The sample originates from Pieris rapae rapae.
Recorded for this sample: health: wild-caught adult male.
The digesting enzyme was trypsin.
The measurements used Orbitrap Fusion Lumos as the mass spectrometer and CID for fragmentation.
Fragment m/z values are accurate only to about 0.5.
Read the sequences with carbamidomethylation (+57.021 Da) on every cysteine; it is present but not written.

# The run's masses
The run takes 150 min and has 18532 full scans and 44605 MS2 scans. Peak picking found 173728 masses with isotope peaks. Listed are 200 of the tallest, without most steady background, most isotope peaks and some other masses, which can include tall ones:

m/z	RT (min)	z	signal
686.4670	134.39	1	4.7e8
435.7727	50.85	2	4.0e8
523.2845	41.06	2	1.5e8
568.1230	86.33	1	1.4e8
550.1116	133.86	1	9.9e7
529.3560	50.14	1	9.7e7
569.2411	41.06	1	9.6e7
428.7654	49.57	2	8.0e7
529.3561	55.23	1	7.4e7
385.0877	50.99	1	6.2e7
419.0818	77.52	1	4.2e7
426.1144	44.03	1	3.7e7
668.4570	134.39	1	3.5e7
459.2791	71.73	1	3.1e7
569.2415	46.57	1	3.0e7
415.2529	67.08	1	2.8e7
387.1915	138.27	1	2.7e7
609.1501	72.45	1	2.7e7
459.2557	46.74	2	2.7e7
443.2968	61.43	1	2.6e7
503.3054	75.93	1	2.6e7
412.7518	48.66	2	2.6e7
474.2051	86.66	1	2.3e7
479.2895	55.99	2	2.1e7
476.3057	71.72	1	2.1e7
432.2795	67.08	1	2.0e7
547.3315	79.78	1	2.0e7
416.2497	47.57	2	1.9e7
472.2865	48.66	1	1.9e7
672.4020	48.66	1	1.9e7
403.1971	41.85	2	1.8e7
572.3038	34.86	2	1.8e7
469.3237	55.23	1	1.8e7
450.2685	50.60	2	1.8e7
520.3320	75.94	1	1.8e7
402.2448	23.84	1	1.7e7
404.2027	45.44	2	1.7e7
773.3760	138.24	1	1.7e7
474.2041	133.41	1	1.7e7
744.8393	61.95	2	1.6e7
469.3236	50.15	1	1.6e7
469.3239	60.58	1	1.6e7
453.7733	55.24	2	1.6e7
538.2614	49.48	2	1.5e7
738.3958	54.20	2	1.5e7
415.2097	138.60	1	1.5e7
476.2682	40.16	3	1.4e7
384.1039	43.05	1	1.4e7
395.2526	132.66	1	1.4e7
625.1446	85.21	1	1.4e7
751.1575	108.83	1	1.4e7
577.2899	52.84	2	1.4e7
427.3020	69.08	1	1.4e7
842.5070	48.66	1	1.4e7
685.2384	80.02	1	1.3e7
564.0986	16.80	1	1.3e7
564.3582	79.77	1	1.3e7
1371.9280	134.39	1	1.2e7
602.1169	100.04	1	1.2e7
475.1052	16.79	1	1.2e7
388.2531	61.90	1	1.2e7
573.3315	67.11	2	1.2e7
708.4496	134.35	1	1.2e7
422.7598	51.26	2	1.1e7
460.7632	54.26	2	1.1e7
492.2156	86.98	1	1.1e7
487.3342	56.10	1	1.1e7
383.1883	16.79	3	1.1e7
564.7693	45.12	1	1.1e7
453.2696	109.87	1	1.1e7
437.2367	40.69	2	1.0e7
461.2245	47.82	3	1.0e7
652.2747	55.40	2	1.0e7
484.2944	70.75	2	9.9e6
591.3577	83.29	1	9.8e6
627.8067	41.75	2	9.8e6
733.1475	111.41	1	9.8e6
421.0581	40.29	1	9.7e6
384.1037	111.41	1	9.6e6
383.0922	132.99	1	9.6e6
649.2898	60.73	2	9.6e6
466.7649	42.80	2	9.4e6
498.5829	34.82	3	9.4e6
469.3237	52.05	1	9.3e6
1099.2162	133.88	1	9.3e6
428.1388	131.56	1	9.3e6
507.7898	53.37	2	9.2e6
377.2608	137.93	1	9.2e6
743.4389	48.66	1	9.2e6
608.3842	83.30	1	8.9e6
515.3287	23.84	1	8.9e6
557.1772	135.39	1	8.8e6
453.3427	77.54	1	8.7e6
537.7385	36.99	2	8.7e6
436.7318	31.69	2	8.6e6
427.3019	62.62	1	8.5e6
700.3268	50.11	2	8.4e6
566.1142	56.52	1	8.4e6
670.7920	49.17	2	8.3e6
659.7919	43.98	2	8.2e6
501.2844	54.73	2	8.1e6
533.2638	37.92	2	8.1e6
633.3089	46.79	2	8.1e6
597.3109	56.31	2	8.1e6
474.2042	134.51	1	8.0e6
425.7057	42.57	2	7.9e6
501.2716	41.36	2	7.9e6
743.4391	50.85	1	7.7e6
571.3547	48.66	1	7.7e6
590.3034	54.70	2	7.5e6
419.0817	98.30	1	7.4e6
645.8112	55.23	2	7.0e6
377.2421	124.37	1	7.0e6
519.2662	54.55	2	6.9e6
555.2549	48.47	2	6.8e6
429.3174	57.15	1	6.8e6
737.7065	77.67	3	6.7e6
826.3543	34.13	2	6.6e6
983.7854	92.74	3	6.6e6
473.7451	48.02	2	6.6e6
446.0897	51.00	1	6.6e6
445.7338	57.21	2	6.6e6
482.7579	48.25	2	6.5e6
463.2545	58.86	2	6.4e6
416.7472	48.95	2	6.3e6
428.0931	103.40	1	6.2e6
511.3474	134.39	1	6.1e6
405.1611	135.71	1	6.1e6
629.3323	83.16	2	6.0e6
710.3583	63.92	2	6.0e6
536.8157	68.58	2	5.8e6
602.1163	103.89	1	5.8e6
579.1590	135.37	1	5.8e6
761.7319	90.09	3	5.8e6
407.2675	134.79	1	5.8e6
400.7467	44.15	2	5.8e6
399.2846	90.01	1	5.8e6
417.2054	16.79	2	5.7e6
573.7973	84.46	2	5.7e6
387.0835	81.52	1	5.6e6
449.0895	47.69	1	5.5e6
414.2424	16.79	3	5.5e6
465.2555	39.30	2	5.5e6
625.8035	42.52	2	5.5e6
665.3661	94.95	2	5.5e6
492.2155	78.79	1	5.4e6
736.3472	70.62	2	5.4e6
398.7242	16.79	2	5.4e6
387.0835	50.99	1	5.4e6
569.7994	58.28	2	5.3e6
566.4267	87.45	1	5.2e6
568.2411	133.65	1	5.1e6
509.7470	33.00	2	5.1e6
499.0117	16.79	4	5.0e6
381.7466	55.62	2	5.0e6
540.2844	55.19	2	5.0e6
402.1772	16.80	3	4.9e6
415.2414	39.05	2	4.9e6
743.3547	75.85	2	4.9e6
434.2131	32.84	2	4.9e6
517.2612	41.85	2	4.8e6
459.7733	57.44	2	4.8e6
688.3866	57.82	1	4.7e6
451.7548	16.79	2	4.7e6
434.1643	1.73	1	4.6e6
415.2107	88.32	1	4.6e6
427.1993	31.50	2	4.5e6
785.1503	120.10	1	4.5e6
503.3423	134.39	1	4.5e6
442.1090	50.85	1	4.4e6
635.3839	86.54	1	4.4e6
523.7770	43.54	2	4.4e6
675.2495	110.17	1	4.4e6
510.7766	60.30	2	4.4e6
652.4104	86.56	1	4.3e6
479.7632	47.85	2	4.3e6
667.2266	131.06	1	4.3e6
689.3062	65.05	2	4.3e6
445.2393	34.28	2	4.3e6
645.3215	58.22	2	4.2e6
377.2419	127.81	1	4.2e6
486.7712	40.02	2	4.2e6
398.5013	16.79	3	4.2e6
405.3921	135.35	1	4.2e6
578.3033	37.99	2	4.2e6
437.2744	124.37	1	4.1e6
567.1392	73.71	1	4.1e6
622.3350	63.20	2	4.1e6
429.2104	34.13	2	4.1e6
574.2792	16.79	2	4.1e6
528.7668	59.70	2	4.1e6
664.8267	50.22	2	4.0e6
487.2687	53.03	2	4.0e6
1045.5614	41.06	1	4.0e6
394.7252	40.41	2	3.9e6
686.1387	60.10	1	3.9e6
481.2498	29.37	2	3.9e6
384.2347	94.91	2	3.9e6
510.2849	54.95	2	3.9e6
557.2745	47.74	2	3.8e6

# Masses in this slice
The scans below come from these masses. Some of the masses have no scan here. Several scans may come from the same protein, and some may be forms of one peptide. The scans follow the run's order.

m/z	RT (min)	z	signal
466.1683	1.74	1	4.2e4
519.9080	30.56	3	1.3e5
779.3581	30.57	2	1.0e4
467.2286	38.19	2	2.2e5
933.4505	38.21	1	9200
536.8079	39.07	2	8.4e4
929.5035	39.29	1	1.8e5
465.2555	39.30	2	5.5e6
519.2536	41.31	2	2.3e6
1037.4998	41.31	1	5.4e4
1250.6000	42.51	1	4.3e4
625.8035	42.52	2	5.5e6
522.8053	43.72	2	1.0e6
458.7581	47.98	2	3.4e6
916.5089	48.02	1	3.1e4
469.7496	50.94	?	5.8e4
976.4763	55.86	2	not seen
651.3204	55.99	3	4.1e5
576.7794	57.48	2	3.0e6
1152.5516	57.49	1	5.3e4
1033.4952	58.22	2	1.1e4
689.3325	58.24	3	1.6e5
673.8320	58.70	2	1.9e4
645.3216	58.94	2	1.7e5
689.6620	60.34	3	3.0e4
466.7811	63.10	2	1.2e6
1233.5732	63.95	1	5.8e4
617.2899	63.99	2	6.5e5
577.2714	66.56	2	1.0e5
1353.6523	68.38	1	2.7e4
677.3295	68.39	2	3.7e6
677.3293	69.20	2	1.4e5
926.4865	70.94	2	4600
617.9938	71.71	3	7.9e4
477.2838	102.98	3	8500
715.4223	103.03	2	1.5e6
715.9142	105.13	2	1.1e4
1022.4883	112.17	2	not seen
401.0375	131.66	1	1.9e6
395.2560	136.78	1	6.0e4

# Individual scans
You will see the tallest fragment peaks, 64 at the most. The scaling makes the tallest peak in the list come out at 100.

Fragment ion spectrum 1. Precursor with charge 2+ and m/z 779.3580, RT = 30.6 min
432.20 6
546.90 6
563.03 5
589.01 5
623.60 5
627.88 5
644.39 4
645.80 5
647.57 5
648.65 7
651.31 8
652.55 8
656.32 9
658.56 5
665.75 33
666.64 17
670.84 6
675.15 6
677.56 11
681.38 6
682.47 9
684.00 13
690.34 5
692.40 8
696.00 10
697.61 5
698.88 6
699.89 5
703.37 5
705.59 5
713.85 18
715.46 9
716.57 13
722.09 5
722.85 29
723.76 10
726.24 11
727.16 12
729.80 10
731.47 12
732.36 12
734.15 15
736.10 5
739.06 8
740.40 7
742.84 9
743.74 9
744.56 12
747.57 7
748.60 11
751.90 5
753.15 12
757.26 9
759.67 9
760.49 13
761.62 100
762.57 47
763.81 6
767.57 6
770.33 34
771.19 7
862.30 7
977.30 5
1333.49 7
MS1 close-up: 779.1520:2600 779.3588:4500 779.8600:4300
Rank 1: HSIQDDSLDDEKR
Estimated probability: 90%
Protein: Uncharacterized protein (A0A220K8I3, Pieris rapae)
Peak annotations:
y3	432.20
y9²⁺	546.90
y5-H2O	644.39
b12²⁺	692.40
precursor-H2O²⁺	770.33
y7	862.30
y11	1333.49

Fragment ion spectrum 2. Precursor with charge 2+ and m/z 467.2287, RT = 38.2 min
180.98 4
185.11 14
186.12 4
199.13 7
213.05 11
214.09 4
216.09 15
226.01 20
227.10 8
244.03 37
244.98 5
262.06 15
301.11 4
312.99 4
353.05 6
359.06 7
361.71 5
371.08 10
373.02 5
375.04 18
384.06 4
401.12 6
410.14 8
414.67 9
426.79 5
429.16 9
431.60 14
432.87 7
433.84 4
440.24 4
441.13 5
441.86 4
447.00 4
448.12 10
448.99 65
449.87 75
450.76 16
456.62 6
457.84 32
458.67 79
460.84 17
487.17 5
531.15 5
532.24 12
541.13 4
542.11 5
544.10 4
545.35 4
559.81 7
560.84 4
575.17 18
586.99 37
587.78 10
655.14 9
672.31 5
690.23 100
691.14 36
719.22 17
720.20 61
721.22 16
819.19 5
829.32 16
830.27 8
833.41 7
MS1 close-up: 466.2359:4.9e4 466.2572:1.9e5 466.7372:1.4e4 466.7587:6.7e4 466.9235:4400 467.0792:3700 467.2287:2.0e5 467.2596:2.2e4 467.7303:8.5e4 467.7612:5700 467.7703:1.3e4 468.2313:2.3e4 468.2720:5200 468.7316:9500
Rank 1: NEDSIIDK
Estimated probability: 85%
Protein: Uncharacterized protein (A0A220K8I3, Pieris rapae)
Peak annotations:
a2	216.09
b2-H2O	226.01
b2	244.03
y2	262.06
b3	359.06
y3	375.04
b4-NH3	429.16
precursor-H2O²⁺	457.84
a5	531.15
b5-H2O	541.13
b5-NH3	542.11
y5	575.17
b6-NH3	655.14
y6	690.23
y6 13C	691.14
y7	819.19

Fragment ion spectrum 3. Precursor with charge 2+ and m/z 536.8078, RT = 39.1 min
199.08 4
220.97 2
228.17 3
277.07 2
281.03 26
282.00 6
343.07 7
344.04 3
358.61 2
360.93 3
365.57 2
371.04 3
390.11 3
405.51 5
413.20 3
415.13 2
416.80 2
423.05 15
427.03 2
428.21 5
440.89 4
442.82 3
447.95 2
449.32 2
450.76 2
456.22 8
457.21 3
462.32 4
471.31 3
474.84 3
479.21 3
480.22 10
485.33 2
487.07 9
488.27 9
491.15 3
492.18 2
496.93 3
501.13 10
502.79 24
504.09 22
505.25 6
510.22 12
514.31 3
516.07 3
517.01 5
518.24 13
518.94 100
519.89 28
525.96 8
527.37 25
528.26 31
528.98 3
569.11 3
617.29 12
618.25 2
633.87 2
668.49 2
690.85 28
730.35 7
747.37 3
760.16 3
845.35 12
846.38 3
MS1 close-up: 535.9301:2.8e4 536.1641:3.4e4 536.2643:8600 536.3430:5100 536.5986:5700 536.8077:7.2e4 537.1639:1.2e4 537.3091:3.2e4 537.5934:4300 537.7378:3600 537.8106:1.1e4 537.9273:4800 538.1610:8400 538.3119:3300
Rank 1: LNDLLNSKR
Estimated probability: 90%
Protein: Uncharacterized protein (A0A220K8I3, Pieris rapae)
Peak annotations:
b2	228.17
b3	343.07
y3	390.11
a4	428.21
b4	456.22
b4 13C	457.21
y8²⁺	480.22
y4	504.09
y4 13C	505.25
precursor-H2O²⁺	528.26
y5	617.29
y5 13C	618.25
y6	730.35
y7	845.35
y7 13C	846.38

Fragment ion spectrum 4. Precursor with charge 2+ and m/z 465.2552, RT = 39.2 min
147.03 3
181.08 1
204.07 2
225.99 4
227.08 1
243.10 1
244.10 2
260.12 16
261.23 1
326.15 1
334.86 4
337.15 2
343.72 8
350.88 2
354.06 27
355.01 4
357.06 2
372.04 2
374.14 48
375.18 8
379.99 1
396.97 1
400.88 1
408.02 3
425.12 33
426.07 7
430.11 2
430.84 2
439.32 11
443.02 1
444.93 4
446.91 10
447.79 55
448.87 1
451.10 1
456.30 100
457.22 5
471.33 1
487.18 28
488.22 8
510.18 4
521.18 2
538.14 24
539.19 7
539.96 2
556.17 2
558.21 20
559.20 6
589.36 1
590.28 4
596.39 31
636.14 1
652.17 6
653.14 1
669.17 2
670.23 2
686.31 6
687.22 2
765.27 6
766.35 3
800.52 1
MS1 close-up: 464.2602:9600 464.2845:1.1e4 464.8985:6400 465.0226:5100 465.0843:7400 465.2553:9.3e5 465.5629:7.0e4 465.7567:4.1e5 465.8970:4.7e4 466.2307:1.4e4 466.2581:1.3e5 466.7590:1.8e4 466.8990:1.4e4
Rank 1: ENQALNLK
Estimated probability: 99%
Protein: Uncharacterized protein (A0A220K8I3, Pieris rapae)
Peak annotations:
y1	147.03
b2-H2O	225.99
y2	260.12
y6²⁺	343.72
b3-H2O	354.06
y3-NH3	357.06
y3	374.14
y3 13C	375.18
b4-H2O	425.12
precursor-H2O²⁺	456.30
y4	487.18
y4 13C	488.22
b5-H2O	538.14
y5	558.21
y5 13C	559.20
b6-H2O	652.17
y6	686.31
y6 13C	687.22
b7-H2O	765.27

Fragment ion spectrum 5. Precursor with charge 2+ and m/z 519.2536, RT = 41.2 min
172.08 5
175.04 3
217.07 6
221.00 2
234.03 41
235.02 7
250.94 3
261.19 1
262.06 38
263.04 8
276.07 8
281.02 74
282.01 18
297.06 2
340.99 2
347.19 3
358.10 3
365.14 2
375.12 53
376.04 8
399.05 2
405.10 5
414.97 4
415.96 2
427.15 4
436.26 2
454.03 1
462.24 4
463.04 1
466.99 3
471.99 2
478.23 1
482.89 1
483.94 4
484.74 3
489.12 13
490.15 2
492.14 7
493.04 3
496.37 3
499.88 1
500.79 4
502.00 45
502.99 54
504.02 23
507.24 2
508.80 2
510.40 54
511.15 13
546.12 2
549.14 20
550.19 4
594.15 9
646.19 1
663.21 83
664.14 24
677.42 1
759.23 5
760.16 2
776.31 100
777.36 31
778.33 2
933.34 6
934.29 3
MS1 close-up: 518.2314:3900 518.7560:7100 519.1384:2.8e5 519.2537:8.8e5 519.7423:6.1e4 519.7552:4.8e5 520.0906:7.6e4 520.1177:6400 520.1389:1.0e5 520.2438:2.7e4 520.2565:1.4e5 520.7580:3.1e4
Rank 1: NFINGSETR
Estimated probability: 99%
Protein: Uncharacterized protein (A0A220K8I3, Pieris rapae)
Peak annotations:
y1	175.04
a2	234.03
b2	262.06
y2	276.07
a3	347.19
b3-NH3	358.10
b3	375.12
b3 13C	376.04
y3	405.10
y8²⁺	462.24
b4	489.12
b4 13C	490.15
y4	492.14
y4 13C	493.04
precursor-H2O²⁺	510.40
precursor-NH3²⁺	511.15
b5	546.12
y5	549.14
y5 13C	550.19
y6	663.21
y6 13C	664.14
y7-NH3	759.23
y7-NH3 13C	760.16
y7	776.31
y7 13C	777.36

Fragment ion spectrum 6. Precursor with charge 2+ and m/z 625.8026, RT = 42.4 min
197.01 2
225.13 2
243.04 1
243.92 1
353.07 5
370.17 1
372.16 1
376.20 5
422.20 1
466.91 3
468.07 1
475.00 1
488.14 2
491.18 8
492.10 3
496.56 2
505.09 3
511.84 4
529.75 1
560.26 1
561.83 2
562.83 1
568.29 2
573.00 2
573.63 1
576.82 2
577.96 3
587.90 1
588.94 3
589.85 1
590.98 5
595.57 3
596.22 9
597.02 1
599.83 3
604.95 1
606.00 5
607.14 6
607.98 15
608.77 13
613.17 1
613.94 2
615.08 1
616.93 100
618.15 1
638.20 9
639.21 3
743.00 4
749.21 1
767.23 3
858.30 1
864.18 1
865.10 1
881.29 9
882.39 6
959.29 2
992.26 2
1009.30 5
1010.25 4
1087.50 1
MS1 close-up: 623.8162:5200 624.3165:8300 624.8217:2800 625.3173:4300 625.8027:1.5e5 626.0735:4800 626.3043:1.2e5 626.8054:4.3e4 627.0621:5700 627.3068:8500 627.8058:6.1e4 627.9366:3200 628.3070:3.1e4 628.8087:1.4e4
Rank 1: QIQNEFDTQK
Estimated probability: 99%
Protein: Uncharacterized protein (A0A220K8I3, Pieris rapae)
Peak annotations:
b3-NH3	353.07
y3	376.20
y4	491.18
y4 13C	492.10
y8²⁺	505.09
b5-NH3	596.22
b5-NH3 13C	597.02
precursor-H2O²⁺	616.93
y5	638.20
y5 13C	639.21
y6	767.23
y7	881.29
y7 13C	882.39
y8	1009.30
y8 13C	1010.25

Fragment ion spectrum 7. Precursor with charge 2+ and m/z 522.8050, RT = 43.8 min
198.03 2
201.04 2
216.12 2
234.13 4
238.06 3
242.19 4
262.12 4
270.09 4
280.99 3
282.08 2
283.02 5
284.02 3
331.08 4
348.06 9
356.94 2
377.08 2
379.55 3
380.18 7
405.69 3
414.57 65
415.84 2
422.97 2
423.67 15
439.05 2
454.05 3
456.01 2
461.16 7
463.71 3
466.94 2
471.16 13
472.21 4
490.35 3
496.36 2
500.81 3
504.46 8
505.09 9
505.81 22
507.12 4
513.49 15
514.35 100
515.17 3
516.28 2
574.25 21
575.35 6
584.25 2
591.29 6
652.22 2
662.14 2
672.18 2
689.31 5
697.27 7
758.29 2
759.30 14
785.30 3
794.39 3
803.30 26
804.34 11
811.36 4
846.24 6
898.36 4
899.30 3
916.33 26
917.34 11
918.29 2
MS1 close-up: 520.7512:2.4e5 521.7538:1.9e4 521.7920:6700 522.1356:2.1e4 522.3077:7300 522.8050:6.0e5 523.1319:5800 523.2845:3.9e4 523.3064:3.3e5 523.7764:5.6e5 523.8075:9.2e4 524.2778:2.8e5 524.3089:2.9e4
Rank 1: KLNDLLNSK
Estimated probability: 99%
Protein: Uncharacterized protein (A0A220K8I3, Pieris rapae)
Peak annotations:
y2	234.13
b2	242.19
y3-NH3	331.08
y3	348.06
b4-NH3	454.05
y4	461.16
b4	471.16
b4 13C	472.21
precursor-H2O²⁺	513.49
y5	574.25
y5 13C	575.35
b5	584.25
y6	689.31
b6	697.27
y7-H2O	785.30
b7-NH3	794.39
y7	803.30
y7 13C	804.34
b7	811.36
y8	916.33
y8 13C	917.34

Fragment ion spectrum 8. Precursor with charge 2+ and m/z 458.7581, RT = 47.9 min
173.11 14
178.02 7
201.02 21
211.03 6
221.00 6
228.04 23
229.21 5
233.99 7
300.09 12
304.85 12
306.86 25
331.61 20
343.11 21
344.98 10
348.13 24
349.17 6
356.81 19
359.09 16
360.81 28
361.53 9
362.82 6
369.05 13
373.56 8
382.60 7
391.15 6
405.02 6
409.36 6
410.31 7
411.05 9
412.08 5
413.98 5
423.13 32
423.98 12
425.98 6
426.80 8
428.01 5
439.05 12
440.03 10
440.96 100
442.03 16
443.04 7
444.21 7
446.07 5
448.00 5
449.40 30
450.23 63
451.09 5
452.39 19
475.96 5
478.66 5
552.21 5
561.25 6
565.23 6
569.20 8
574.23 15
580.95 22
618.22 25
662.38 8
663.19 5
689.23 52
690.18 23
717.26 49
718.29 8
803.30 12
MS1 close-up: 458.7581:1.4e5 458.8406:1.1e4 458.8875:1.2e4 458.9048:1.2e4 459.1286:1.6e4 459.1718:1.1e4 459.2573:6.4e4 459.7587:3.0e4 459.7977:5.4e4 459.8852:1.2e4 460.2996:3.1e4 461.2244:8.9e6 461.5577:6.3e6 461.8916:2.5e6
Relative to scan 7, this peptide measures about 128.09 Da lighter. The peaks in common include scan 7's y2, y3, y5, y6 and y7. Shifted by that mass: scan 7's b4 to 343.11 (b3 here), b6 to 569.20 (b5 here).
Rank 1: LNDLLNSK
Estimated probability: 95%
Protein: Uncharacterized protein (A0A220K8I3, Pieris rapae)
Peak annotations:
b2-NH3	211.03
b2	228.04
y2	233.99
b3	343.11
y3	348.13
b4-NH3	439.05
precursor-H2O²⁺	449.40
b5-NH3	552.21
b5	569.20
y5	574.23
y6	689.23
y6 13C	690.18
y7	803.30

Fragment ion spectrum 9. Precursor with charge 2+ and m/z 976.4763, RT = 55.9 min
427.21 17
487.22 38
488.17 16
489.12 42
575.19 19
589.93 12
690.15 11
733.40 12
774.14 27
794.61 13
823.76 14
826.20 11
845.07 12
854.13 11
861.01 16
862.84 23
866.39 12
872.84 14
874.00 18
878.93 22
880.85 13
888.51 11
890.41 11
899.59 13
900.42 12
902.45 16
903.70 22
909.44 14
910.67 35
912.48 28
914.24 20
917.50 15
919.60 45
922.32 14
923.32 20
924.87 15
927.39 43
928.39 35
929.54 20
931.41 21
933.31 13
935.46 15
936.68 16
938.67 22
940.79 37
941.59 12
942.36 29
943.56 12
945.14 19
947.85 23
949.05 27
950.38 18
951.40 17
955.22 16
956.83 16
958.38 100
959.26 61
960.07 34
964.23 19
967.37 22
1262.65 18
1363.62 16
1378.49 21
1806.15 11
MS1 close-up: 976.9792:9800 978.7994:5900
Against scan 2, this peptide measures about 1018.50 Da heavier. The peaks in common include scan 2's y5 and y6. Shifted by that mass: that scan's b2 to 1262.65 (b10 here).
Rank 1: LYENLEEKNEDSIIDK
Estimated probability: 90%
Protein: Uncharacterized protein (A0A220K8I3, Pieris rapae)
Peak annotations:
y5	575.19
y6	690.15
y13²⁺	774.14
y8	933.31
precursor-H2O²⁺	967.37
b10	1262.65

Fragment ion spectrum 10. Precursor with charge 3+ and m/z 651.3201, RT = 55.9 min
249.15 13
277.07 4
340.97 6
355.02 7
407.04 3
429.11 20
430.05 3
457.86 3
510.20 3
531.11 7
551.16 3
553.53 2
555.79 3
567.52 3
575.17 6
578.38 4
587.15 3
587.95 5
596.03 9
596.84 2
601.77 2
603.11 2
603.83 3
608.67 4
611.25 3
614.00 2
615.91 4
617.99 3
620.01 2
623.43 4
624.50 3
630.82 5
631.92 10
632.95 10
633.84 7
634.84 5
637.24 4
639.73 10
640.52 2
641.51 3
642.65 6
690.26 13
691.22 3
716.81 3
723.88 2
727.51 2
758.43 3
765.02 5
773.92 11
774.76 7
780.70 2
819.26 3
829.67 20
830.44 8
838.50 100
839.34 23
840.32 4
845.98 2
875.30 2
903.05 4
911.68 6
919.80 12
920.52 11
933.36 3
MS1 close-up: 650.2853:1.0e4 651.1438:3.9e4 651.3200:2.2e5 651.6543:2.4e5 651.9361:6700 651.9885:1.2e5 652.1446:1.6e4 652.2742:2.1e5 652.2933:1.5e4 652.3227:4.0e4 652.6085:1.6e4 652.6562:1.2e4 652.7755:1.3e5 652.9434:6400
Same neutral mass as scan 9, at another charge and at about the same time. The peaks in common include scan 9's y5, y6, y8 and y13²⁺.
Rank 1: LYENLEEKNEDSIIDK
Estimated probability: 99%
Protein: Uncharacterized protein (A0A220K8I3, Pieris rapae)
Peak annotations:
a2	249.15
b2	277.07
y5	575.17
y10²⁺	596.03
b10²⁺	631.92
b5	632.95
y6	690.26
y6 13C	691.22
y13²⁺	773.92
y7	819.26
y14-H2O²⁺ or y14-NH3²⁺	829.67
y14²⁺	838.50
y15²⁺	919.80
y8	933.36

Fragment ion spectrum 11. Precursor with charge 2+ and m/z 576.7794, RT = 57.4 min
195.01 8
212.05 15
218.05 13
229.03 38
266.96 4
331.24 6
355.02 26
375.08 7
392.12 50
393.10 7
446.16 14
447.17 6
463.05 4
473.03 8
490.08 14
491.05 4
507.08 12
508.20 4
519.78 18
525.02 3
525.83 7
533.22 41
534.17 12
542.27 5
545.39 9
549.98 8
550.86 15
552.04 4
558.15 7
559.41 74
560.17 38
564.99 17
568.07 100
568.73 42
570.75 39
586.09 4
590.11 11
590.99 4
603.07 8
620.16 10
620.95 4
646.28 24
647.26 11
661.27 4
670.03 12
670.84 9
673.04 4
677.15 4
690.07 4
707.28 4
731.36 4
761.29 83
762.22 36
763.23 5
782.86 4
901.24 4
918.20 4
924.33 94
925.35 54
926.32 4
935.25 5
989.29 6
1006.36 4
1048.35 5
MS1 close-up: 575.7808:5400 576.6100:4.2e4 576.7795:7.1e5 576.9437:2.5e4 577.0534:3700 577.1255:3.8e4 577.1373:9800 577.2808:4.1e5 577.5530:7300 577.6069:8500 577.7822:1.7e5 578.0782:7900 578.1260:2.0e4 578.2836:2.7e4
Rank 1: NNYDLSDIAK
Estimated probability: 99%
Protein: Uncharacterized protein (A0A220K8I3, Pieris rapae)
Peak annotations:
b2-NH3	212.05
y2	218.05
b2	229.03
y3	331.24
b3-NH3	375.08
b3	392.12
b3 13C	393.10
y4	446.16
y4 13C	447.17
b4-NH3	490.08
b4-NH3 13C	491.05
b4	507.08
b4 13C	508.20
y9²⁺	519.78
y5	533.22
y5 13C	534.17
precursor-H2O²⁺	568.07
precursor-NH3²⁺	568.73
b5-NH3	603.07
b5	620.16
y6	646.28
y6 13C	647.26
b6	707.28
y7	761.29
y7 13C	762.22
y8	924.33
y8 13C	925.35
b8	935.25
b9-NH3	989.29
b9	1006.36

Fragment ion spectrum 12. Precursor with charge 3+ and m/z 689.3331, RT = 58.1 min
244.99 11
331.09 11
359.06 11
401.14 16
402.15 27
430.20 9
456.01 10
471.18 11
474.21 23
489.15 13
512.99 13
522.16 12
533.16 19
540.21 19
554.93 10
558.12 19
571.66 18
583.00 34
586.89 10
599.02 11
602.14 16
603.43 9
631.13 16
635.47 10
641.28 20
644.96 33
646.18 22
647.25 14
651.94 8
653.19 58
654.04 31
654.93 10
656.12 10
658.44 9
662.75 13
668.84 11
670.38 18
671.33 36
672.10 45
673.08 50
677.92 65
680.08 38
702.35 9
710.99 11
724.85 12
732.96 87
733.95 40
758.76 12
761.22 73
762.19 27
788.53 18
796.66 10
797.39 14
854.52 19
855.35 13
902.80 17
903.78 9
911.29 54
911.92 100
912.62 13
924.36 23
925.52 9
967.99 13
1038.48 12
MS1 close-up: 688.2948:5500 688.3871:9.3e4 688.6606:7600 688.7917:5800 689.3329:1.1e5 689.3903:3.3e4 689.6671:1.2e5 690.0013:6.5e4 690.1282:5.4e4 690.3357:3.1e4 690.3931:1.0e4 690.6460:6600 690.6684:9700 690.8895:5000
Against scan 11, this peptide measures about 913.43 Da heavier. Shared peaks include scan 11's y3, y5, y7 and y8.
Rank 1: MLNDQPSKNNYDLSDIAK
Estimated probability: 99%
Protein: Uncharacterized protein (A0A220K8I3, Pieris rapae)
Peak annotations:
b2	244.99
y3	331.09
b3	359.06
b4-H2O	456.01
b4	474.21
y5	533.16
b10²⁺	571.66
b5	602.14
b11²⁺	653.19
b12²⁺	710.99
y13²⁺	732.96
y7	761.22
y7 13C	762.19
y14²⁺	796.66
y15²⁺	854.52
y16²⁺	911.92
y8	924.36
y8 13C	925.52
y17²⁺	967.99
y9	1038.48

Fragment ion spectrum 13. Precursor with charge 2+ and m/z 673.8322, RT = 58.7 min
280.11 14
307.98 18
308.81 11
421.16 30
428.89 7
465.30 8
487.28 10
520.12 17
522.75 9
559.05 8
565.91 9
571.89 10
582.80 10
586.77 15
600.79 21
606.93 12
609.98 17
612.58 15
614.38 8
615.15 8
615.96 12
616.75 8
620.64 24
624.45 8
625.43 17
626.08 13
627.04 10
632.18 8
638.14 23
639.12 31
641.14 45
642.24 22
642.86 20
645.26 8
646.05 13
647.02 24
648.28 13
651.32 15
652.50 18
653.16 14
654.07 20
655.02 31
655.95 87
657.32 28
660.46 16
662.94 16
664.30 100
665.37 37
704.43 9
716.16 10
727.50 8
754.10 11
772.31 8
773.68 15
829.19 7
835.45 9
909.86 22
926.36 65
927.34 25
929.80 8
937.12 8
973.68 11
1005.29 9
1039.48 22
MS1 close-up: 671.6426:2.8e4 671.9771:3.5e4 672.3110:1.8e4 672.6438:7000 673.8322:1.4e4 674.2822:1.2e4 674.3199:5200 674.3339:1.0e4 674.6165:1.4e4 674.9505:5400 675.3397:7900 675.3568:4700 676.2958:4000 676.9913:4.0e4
Rank 1: not identified

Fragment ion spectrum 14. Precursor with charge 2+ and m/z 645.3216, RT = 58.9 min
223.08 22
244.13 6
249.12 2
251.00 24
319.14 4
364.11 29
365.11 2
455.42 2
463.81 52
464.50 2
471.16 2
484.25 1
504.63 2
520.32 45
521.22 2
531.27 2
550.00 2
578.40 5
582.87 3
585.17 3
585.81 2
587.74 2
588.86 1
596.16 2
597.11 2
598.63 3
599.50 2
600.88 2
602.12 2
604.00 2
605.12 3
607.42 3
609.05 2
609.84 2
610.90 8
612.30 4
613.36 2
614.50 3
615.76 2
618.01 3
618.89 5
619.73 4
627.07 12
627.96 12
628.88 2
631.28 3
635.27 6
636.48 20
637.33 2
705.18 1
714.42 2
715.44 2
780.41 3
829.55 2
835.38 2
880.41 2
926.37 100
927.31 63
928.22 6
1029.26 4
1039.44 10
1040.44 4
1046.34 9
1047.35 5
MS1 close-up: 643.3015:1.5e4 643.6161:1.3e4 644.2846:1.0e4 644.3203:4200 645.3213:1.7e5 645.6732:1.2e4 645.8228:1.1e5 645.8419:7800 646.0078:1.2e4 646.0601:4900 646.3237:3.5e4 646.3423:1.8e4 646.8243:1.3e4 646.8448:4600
Rank 1: SYLPDENNLPK
Estimated probability: 99%
Protein: Uncharacterized protein (A0A220K8I3, Pieris rapae)
Peak annotations:
a2	223.08
y2	244.13
b2	251.00
b3	364.11
b3 13C	365.11
y8²⁺	463.81
y9²⁺	520.32
y5	585.17
precursor-H2O²⁺	636.48
y8	926.37
y8 13C	927.31
y9	1039.44
y9 13C	1040.44
b9	1046.34
b9 13C	1047.35

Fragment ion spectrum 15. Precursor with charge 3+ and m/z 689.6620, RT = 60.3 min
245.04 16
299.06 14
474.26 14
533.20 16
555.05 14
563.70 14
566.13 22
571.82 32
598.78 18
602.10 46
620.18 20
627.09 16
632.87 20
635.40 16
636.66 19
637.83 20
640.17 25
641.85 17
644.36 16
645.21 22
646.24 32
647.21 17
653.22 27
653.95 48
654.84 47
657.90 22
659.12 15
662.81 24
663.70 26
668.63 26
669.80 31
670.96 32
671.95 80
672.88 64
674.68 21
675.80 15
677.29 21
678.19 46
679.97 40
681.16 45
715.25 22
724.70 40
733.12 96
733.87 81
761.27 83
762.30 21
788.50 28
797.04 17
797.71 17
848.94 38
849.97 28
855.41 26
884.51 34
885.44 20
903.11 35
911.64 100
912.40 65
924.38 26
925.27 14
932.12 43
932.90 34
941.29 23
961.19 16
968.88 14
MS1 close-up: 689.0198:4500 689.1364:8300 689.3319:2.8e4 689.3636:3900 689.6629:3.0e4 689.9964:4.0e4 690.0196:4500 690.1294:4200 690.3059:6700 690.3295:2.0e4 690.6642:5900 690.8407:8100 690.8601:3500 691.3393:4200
Rank 1: MLNDQPSKNDYDLSDIAK
Estimated probability: 99%
Protein: Uncharacterized protein (A0A220K8I3, Pieris rapae) (or a close relative)
Peak annotations:
b2	245.04
b4	474.26
y5	533.20
b5	602.10
y6	646.24
y6 13C	647.21
b11²⁺	653.95
y13²⁺	733.12
y7	761.27
y7 13C	762.30
y14²⁺	797.71
y16²⁺	911.64
y8	924.38
b17²⁺	961.19
y17²⁺	968.88

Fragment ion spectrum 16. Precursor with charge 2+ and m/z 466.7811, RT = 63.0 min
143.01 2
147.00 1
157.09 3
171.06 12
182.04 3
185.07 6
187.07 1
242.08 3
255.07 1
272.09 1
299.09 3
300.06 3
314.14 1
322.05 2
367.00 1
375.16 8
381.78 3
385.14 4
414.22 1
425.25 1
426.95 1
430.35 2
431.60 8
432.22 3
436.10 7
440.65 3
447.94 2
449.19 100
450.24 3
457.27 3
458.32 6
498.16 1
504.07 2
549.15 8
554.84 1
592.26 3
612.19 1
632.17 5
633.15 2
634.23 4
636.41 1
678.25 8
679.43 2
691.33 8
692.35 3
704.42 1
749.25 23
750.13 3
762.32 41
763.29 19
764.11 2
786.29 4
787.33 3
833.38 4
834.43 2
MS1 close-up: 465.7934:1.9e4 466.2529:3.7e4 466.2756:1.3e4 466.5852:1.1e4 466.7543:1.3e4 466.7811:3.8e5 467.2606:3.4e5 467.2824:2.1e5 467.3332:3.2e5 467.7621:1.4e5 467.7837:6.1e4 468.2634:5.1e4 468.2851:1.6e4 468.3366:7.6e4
Rank 1: VAAGFNLIK
Estimated probability: 95%
Protein: Uncharacterized protein (A0A220K8I3, Pieris rapae)
Peak annotations:
y1	147.00
b2	171.06
b4	299.09
y7²⁺	381.78
y5	634.23
y6	691.33
y6 13C	692.35
y7	762.32
y7 13C	763.29
b8	786.29
y8	833.38
y8 13C	834.43

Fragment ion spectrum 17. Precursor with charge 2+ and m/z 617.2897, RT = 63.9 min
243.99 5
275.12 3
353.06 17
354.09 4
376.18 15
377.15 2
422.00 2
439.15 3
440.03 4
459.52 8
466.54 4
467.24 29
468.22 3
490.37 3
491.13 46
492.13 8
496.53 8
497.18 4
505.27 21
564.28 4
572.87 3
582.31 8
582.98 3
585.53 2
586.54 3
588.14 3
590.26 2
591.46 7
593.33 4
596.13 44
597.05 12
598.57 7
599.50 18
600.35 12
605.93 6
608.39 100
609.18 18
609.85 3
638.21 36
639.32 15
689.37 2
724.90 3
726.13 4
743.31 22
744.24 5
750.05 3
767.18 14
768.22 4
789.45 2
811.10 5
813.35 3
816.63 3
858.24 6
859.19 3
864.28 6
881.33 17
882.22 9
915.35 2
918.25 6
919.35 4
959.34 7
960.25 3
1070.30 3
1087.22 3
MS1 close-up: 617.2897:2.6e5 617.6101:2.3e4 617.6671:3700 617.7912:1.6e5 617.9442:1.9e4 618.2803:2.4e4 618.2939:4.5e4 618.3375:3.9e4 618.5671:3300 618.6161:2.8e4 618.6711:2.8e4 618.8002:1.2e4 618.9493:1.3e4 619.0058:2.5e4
Compared with scan 6, this peptide measures about 17.03 Da lighter. Shared peaks include scan 6's y3, y4, y5, y6, y7 and y8²⁺.
Rank 1: (-17.03)-QIQNEFDTQK
Estimated probability: 99%
Protein: Uncharacterized protein (A0A220K8I3, Pieris rapae)
Peak annotations:
y2	275.12
b3	353.06
b3 13C	354.09
y3	376.18
y3 13C	377.15
a4	439.15
b4	467.24
b4 13C	468.22
y4	491.13
y4 13C	492.13
y8²⁺	505.27
b5	596.13
b5 13C	597.05
precursor-H2O²⁺	608.39
y5	638.21
y5 13C	639.32
b6	743.31
b6 13C	744.24
y6	767.18
y6 13C	768.22
b7	858.24
b7 13C	859.19
y7-NH3	864.28
y7	881.33
y7 13C	882.22
b8	959.34
b8 13C	960.25
b9-NH3	1070.30

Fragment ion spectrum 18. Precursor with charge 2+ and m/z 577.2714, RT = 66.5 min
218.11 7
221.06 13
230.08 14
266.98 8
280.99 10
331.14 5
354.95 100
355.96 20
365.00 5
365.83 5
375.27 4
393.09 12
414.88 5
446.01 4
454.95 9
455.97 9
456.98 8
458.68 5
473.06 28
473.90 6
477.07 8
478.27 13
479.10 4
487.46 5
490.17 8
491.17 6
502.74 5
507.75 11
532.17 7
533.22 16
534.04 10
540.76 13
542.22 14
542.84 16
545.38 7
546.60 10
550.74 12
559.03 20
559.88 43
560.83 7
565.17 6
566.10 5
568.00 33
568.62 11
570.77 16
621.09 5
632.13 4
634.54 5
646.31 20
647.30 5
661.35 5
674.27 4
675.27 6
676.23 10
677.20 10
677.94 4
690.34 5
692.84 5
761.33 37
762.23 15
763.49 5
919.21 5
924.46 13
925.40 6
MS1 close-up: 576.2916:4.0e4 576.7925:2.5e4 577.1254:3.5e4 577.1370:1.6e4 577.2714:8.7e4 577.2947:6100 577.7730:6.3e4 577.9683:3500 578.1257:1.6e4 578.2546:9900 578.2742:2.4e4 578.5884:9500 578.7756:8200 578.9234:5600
Against scan 15, the neutral mass is about 913.44 Da lighter. Shared peaks include scan 15's y5, y6, y7 and y8.
Rank 1: NDYDLSDIAK
Estimated probability: 99%
Protein: Uncharacterized protein (A0A220K8I3, Pieris rapae) (or a close relative)
Peak annotations:
y2	218.11
b2	230.08
y3	331.14
a3	365.00
b3	393.09
b4-H2O	490.17
y5	533.22
precursor-H2O²⁺	568.00
b5	621.09
y6	646.31
y6 13C	647.30
y7	761.33
y7 13C	762.23
y8	924.46
y8 13C	925.40

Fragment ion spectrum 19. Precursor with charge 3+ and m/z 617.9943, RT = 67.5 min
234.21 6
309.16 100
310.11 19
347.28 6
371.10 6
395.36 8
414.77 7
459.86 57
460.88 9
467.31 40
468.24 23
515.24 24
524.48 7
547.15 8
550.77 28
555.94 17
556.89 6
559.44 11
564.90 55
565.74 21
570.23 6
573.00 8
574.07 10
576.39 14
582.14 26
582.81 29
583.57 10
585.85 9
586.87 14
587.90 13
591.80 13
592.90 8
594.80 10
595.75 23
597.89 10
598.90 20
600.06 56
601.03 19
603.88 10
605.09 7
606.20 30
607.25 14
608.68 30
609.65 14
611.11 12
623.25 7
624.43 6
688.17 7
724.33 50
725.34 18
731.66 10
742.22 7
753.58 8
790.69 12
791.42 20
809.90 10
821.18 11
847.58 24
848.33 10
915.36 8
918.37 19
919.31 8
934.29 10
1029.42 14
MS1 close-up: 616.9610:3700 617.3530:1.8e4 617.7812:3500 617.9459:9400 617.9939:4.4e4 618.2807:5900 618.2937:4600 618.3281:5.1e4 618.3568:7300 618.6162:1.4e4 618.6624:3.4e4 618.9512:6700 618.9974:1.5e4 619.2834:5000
Rank 1: ASIVKNEGDDVTYLLSK
Estimated probability: 99%
Protein: Uncharacterized protein (A0A220K8I3, Pieris rapae)
Peak annotations:
y2	234.21
y3	347.28
b4	371.10
b10²⁺	515.24
y10²⁺ or b11-H2O²⁺	555.94
b11²⁺	564.90
y5	623.25
y6	724.33
y6 13C	725.34
b7	742.22
b14²⁺	753.58
b15²⁺	809.90
y15²⁺	847.58
b10	1029.42

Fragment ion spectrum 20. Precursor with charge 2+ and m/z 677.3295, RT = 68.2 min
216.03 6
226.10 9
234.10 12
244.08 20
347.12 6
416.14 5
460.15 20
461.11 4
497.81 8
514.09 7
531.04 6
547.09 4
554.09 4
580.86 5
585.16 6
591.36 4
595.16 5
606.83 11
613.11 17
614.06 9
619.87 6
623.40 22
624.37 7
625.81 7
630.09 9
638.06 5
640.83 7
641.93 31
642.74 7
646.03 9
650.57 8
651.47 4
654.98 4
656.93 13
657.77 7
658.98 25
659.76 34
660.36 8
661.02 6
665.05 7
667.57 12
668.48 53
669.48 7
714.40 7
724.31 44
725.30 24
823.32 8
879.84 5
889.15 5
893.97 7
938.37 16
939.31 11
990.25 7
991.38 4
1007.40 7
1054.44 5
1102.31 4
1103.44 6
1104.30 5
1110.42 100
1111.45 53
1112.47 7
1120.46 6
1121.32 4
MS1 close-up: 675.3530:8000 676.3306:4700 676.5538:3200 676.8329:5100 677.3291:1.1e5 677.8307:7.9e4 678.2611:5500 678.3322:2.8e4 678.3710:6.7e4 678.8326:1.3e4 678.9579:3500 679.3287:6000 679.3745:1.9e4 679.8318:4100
Against scan 19, the neutral mass is about 498.32 Da lighter. The peaks in common include scan 19's y2, y3, y5 and y6. Moved by the same mass: that scan's b7 to 244.08 (b2 here), b10 to 531.04 (b5 here).
Rank 1: NEGDDVTYLLSK
Estimated probability: 99%
Protein: Uncharacterized protein (A0A220K8I3, Pieris rapae)
Peak annotations:
b2-H2O	226.10
y2	234.10
b2	244.08
y3	347.12
b4	416.14
y4	460.15
y4 13C	461.11
b5-NH3	514.09
b5	531.04
b6-NH3	613.11
b6-NH3 13C	614.06
y5	623.40
y5 13C	624.37
b6	630.09
precursor-H2O²⁺	668.48
y6	724.31
y6 13C	725.30
y7	823.32
y8	938.37
y8 13C	939.31
b9-NH3	990.25
b9-NH3 13C	991.38
b9	1007.40
b10-H2O	1102.31
b10-NH3	1103.44
y10	1110.42
y10 13C	1111.45
b10	1120.46
b10 13C	1121.32

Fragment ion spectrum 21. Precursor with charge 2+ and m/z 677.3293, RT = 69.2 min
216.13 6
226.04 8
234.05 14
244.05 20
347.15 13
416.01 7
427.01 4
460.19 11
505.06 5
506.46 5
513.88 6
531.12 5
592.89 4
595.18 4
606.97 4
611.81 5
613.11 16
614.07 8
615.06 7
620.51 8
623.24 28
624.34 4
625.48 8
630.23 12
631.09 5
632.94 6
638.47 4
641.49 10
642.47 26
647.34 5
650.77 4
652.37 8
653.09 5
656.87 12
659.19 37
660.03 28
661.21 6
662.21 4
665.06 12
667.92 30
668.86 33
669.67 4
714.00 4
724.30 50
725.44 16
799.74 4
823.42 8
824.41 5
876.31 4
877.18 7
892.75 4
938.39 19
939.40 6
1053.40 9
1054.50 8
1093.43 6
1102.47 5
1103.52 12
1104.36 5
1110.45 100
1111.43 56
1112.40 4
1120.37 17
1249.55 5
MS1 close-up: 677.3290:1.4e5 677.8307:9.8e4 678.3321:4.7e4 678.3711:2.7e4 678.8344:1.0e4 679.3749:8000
Same precursor as scan 20. Recurring here: that scan's y2, y3, y4, y5, y6, y7, y8 and y10.
Rank 1: NEGDDVTYLLSK
Estimated probability: 99%
Protein: Uncharacterized protein (A0A220K8I3, Pieris rapae)
Peak annotations:
b2-H2O	226.04
y2	234.05
b2	244.05
y3	347.15
b4	416.01
y4	460.19
b5-NH3	513.88
b5	531.12
b6-NH3	613.11
b6-NH3 13C	614.07
y11²⁺	620.51
y5	623.24
y5 13C	624.34
b6	630.23
b6 13C	631.09
precursor-H2O²⁺	667.92
y6	724.30
y6 13C	725.44
y7	823.42
y7 13C	824.41
b8-H2O	876.31
b8-NH3	877.18
y8	938.39
y8 13C	939.40
y9	1053.40
y9 13C	1054.50
y10-NH3	1093.43
b10-H2O	1102.47
y10	1110.45
y10 13C	1111.43
b10	1120.37

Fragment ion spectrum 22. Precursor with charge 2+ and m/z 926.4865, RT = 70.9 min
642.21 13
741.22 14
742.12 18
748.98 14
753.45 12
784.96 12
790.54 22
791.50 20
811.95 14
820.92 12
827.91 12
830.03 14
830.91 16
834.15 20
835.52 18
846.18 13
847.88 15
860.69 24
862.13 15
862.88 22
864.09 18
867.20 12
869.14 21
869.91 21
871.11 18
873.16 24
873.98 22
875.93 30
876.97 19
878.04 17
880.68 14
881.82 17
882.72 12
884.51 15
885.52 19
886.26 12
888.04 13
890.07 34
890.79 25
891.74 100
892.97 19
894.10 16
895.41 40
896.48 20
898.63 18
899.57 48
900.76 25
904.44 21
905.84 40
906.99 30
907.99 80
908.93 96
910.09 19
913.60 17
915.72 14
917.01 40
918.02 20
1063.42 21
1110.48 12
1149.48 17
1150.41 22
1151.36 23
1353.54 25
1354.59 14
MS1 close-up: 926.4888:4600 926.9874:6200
Rank 1: ASIVKNEGDDVTYLLSK
Estimated probability: 90%
Protein: Uncharacterized protein (A0A220K8I3, Pieris rapae)
Peak annotations:
precursor-H2O²⁺	917.01
y10 or b11-H2O	1110.48
y12	1353.54
y12 13C	1354.59

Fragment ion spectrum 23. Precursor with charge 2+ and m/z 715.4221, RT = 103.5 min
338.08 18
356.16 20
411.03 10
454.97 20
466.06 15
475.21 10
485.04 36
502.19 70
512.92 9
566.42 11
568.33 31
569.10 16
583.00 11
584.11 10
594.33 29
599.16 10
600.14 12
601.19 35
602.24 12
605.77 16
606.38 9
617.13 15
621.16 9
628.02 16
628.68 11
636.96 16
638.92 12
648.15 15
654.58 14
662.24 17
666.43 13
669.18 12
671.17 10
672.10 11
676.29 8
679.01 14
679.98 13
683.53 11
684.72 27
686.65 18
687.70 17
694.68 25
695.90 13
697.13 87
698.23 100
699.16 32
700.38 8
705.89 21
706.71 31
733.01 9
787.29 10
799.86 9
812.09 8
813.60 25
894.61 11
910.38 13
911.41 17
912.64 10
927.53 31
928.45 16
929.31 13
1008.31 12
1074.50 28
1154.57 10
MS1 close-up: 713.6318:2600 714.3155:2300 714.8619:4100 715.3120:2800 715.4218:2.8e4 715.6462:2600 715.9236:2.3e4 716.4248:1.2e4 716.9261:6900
Rank 1: ELLFNVLVNQLK
Estimated probability: 99%
Protein: Uncharacterized protein (A0A220K8I3, Pieris rapae)
Peak annotations:
b3-H2O	338.08
b3	356.16
a4	475.21
y4	502.19
y10²⁺	594.33
b5-H2O	599.16
b5-NH3	600.14
y5	601.19
y5 13C	602.24
b5	617.13
b6-H2O	698.23
b6-H2O 13C	699.16
precursor-H2O²⁺	706.71
b8-H2O or y8-NH3	910.38
b8-NH3	911.41
y8	927.53
y9	1074.50

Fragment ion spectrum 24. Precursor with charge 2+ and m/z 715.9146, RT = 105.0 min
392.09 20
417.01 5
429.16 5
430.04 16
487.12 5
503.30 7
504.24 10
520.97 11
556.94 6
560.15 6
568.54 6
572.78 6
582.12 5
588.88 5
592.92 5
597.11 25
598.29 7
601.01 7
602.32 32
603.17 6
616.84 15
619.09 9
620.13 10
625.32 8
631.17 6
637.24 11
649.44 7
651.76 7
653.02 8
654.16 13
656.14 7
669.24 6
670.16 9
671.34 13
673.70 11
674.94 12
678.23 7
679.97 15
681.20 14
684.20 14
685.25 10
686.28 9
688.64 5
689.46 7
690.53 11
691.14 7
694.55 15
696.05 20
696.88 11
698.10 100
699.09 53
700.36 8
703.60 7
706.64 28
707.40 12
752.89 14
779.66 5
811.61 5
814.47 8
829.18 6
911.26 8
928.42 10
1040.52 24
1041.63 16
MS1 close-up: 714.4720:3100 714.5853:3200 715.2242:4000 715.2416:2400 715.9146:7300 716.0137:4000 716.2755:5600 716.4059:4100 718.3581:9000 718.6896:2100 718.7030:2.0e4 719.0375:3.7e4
Rank 1: unknown

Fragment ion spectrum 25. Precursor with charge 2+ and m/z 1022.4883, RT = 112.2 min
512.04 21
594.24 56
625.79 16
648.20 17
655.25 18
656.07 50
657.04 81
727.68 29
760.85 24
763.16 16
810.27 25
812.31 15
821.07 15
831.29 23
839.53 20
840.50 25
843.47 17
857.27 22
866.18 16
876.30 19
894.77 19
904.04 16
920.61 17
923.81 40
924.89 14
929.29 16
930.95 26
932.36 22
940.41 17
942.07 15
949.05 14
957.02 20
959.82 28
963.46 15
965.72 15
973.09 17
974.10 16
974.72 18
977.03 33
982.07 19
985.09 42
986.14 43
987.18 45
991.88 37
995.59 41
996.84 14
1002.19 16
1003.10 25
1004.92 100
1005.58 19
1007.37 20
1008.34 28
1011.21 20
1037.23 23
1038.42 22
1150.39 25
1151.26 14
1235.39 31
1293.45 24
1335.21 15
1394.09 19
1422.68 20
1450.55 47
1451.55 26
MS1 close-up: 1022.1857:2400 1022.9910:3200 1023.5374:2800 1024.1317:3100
Rank 1: none found

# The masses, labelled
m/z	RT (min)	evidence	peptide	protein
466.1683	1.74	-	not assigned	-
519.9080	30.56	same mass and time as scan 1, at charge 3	HSIQDDSLDDEKR	Uncharacterized protein (A0A220K8I3)
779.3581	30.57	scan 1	HSIQDDSLDDEKR	Uncharacterized protein (A0A220K8I3)
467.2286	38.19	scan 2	NEDSIIDK	Uncharacterized protein (A0A220K8I3)
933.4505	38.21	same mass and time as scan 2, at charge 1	NEDSIIDK	Uncharacterized protein (A0A220K8I3)
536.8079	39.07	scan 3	LNDLLNSKR	Uncharacterized protein (A0A220K8I3)
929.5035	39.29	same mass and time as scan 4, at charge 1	ENQALNLK	Uncharacterized protein (A0A220K8I3)
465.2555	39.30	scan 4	ENQALNLK	Uncharacterized protein (A0A220K8I3)
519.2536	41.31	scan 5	NFINGSETR	Uncharacterized protein (A0A220K8I3)
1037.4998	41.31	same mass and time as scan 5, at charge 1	NFINGSETR	Uncharacterized protein (A0A220K8I3)
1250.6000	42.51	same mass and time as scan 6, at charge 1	QIQNEFDTQK	Uncharacterized protein (A0A220K8I3)
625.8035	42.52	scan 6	QIQNEFDTQK	Uncharacterized protein (A0A220K8I3)
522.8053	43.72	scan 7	KLNDLLNSK	Uncharacterized protein (A0A220K8I3)
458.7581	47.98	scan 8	LNDLLNSK	Uncharacterized protein (A0A220K8I3)
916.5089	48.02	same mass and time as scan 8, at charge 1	LNDLLNSK	Uncharacterized protein (A0A220K8I3)
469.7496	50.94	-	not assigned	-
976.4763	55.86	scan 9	LYENLEEKNEDSIIDK	Uncharacterized protein (A0A220K8I3)
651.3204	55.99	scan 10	LYENLEEKNEDSIIDK	Uncharacterized protein (A0A220K8I3)
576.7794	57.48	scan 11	NNYDLSDIAK	Uncharacterized protein (A0A220K8I3)
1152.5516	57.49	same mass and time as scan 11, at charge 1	NNYDLSDIAK	Uncharacterized protein (A0A220K8I3)
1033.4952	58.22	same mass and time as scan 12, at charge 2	MLNDQPSKNNYDLSDIAK	Uncharacterized protein (A0A220K8I3)
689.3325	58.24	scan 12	MLNDQPSKNNYDLSDIAK	Uncharacterized protein (A0A220K8I3)
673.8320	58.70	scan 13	not assigned	-
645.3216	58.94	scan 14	SYLPDENNLPK	Uncharacterized protein (A0A220K8I3)
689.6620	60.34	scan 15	MLNDQPSKNDYDLSDIAK	Uncharacterized protein (A0A220K8I3) (or a close relative)
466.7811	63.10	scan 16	VAAGFNLIK	Uncharacterized protein (A0A220K8I3)
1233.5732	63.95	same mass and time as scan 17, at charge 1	(-17.03)-QIQNEFDTQK	Uncharacterized protein (A0A220K8I3)
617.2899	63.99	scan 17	(-17.03)-QIQNEFDTQK	Uncharacterized protein (A0A220K8I3)
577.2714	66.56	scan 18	NDYDLSDIAK	Uncharacterized protein (A0A220K8I3) (or a close relative)
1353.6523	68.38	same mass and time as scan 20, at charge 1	NEGDDVTYLLSK	Uncharacterized protein (A0A220K8I3)
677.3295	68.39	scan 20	NEGDDVTYLLSK	Uncharacterized protein (A0A220K8I3)
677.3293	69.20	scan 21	NEGDDVTYLLSK	Uncharacterized protein (A0A220K8I3)
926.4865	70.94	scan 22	ASIVKNEGDDVTYLLSK	Uncharacterized protein (A0A220K8I3)
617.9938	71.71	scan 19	ASIVKNEGDDVTYLLSK	Uncharacterized protein (A0A220K8I3)
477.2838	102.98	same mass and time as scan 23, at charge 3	ELLFNVLVNQLK	Uncharacterized protein (A0A220K8I3)
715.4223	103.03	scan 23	ELLFNVLVNQLK	Uncharacterized protein (A0A220K8I3)
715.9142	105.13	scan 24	not assigned	-
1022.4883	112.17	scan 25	not assigned	-
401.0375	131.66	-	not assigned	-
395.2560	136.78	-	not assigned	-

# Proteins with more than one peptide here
- Scans 1, 2, 3, 4, 5, 6, 7, 8, 9, 10, 11, 12, 14, 15, 16, 17, 18, 19, 20, 21, 22 and 23: 18 peptides of Uncharacterized protein (A0A220K8I3, Pieris rapae). These scans cover residues 64-91, 100-134, 143-158, 188-222, 232-241 and 334-342 of its 381 residues. 2 of the peptides could also come from a close relative.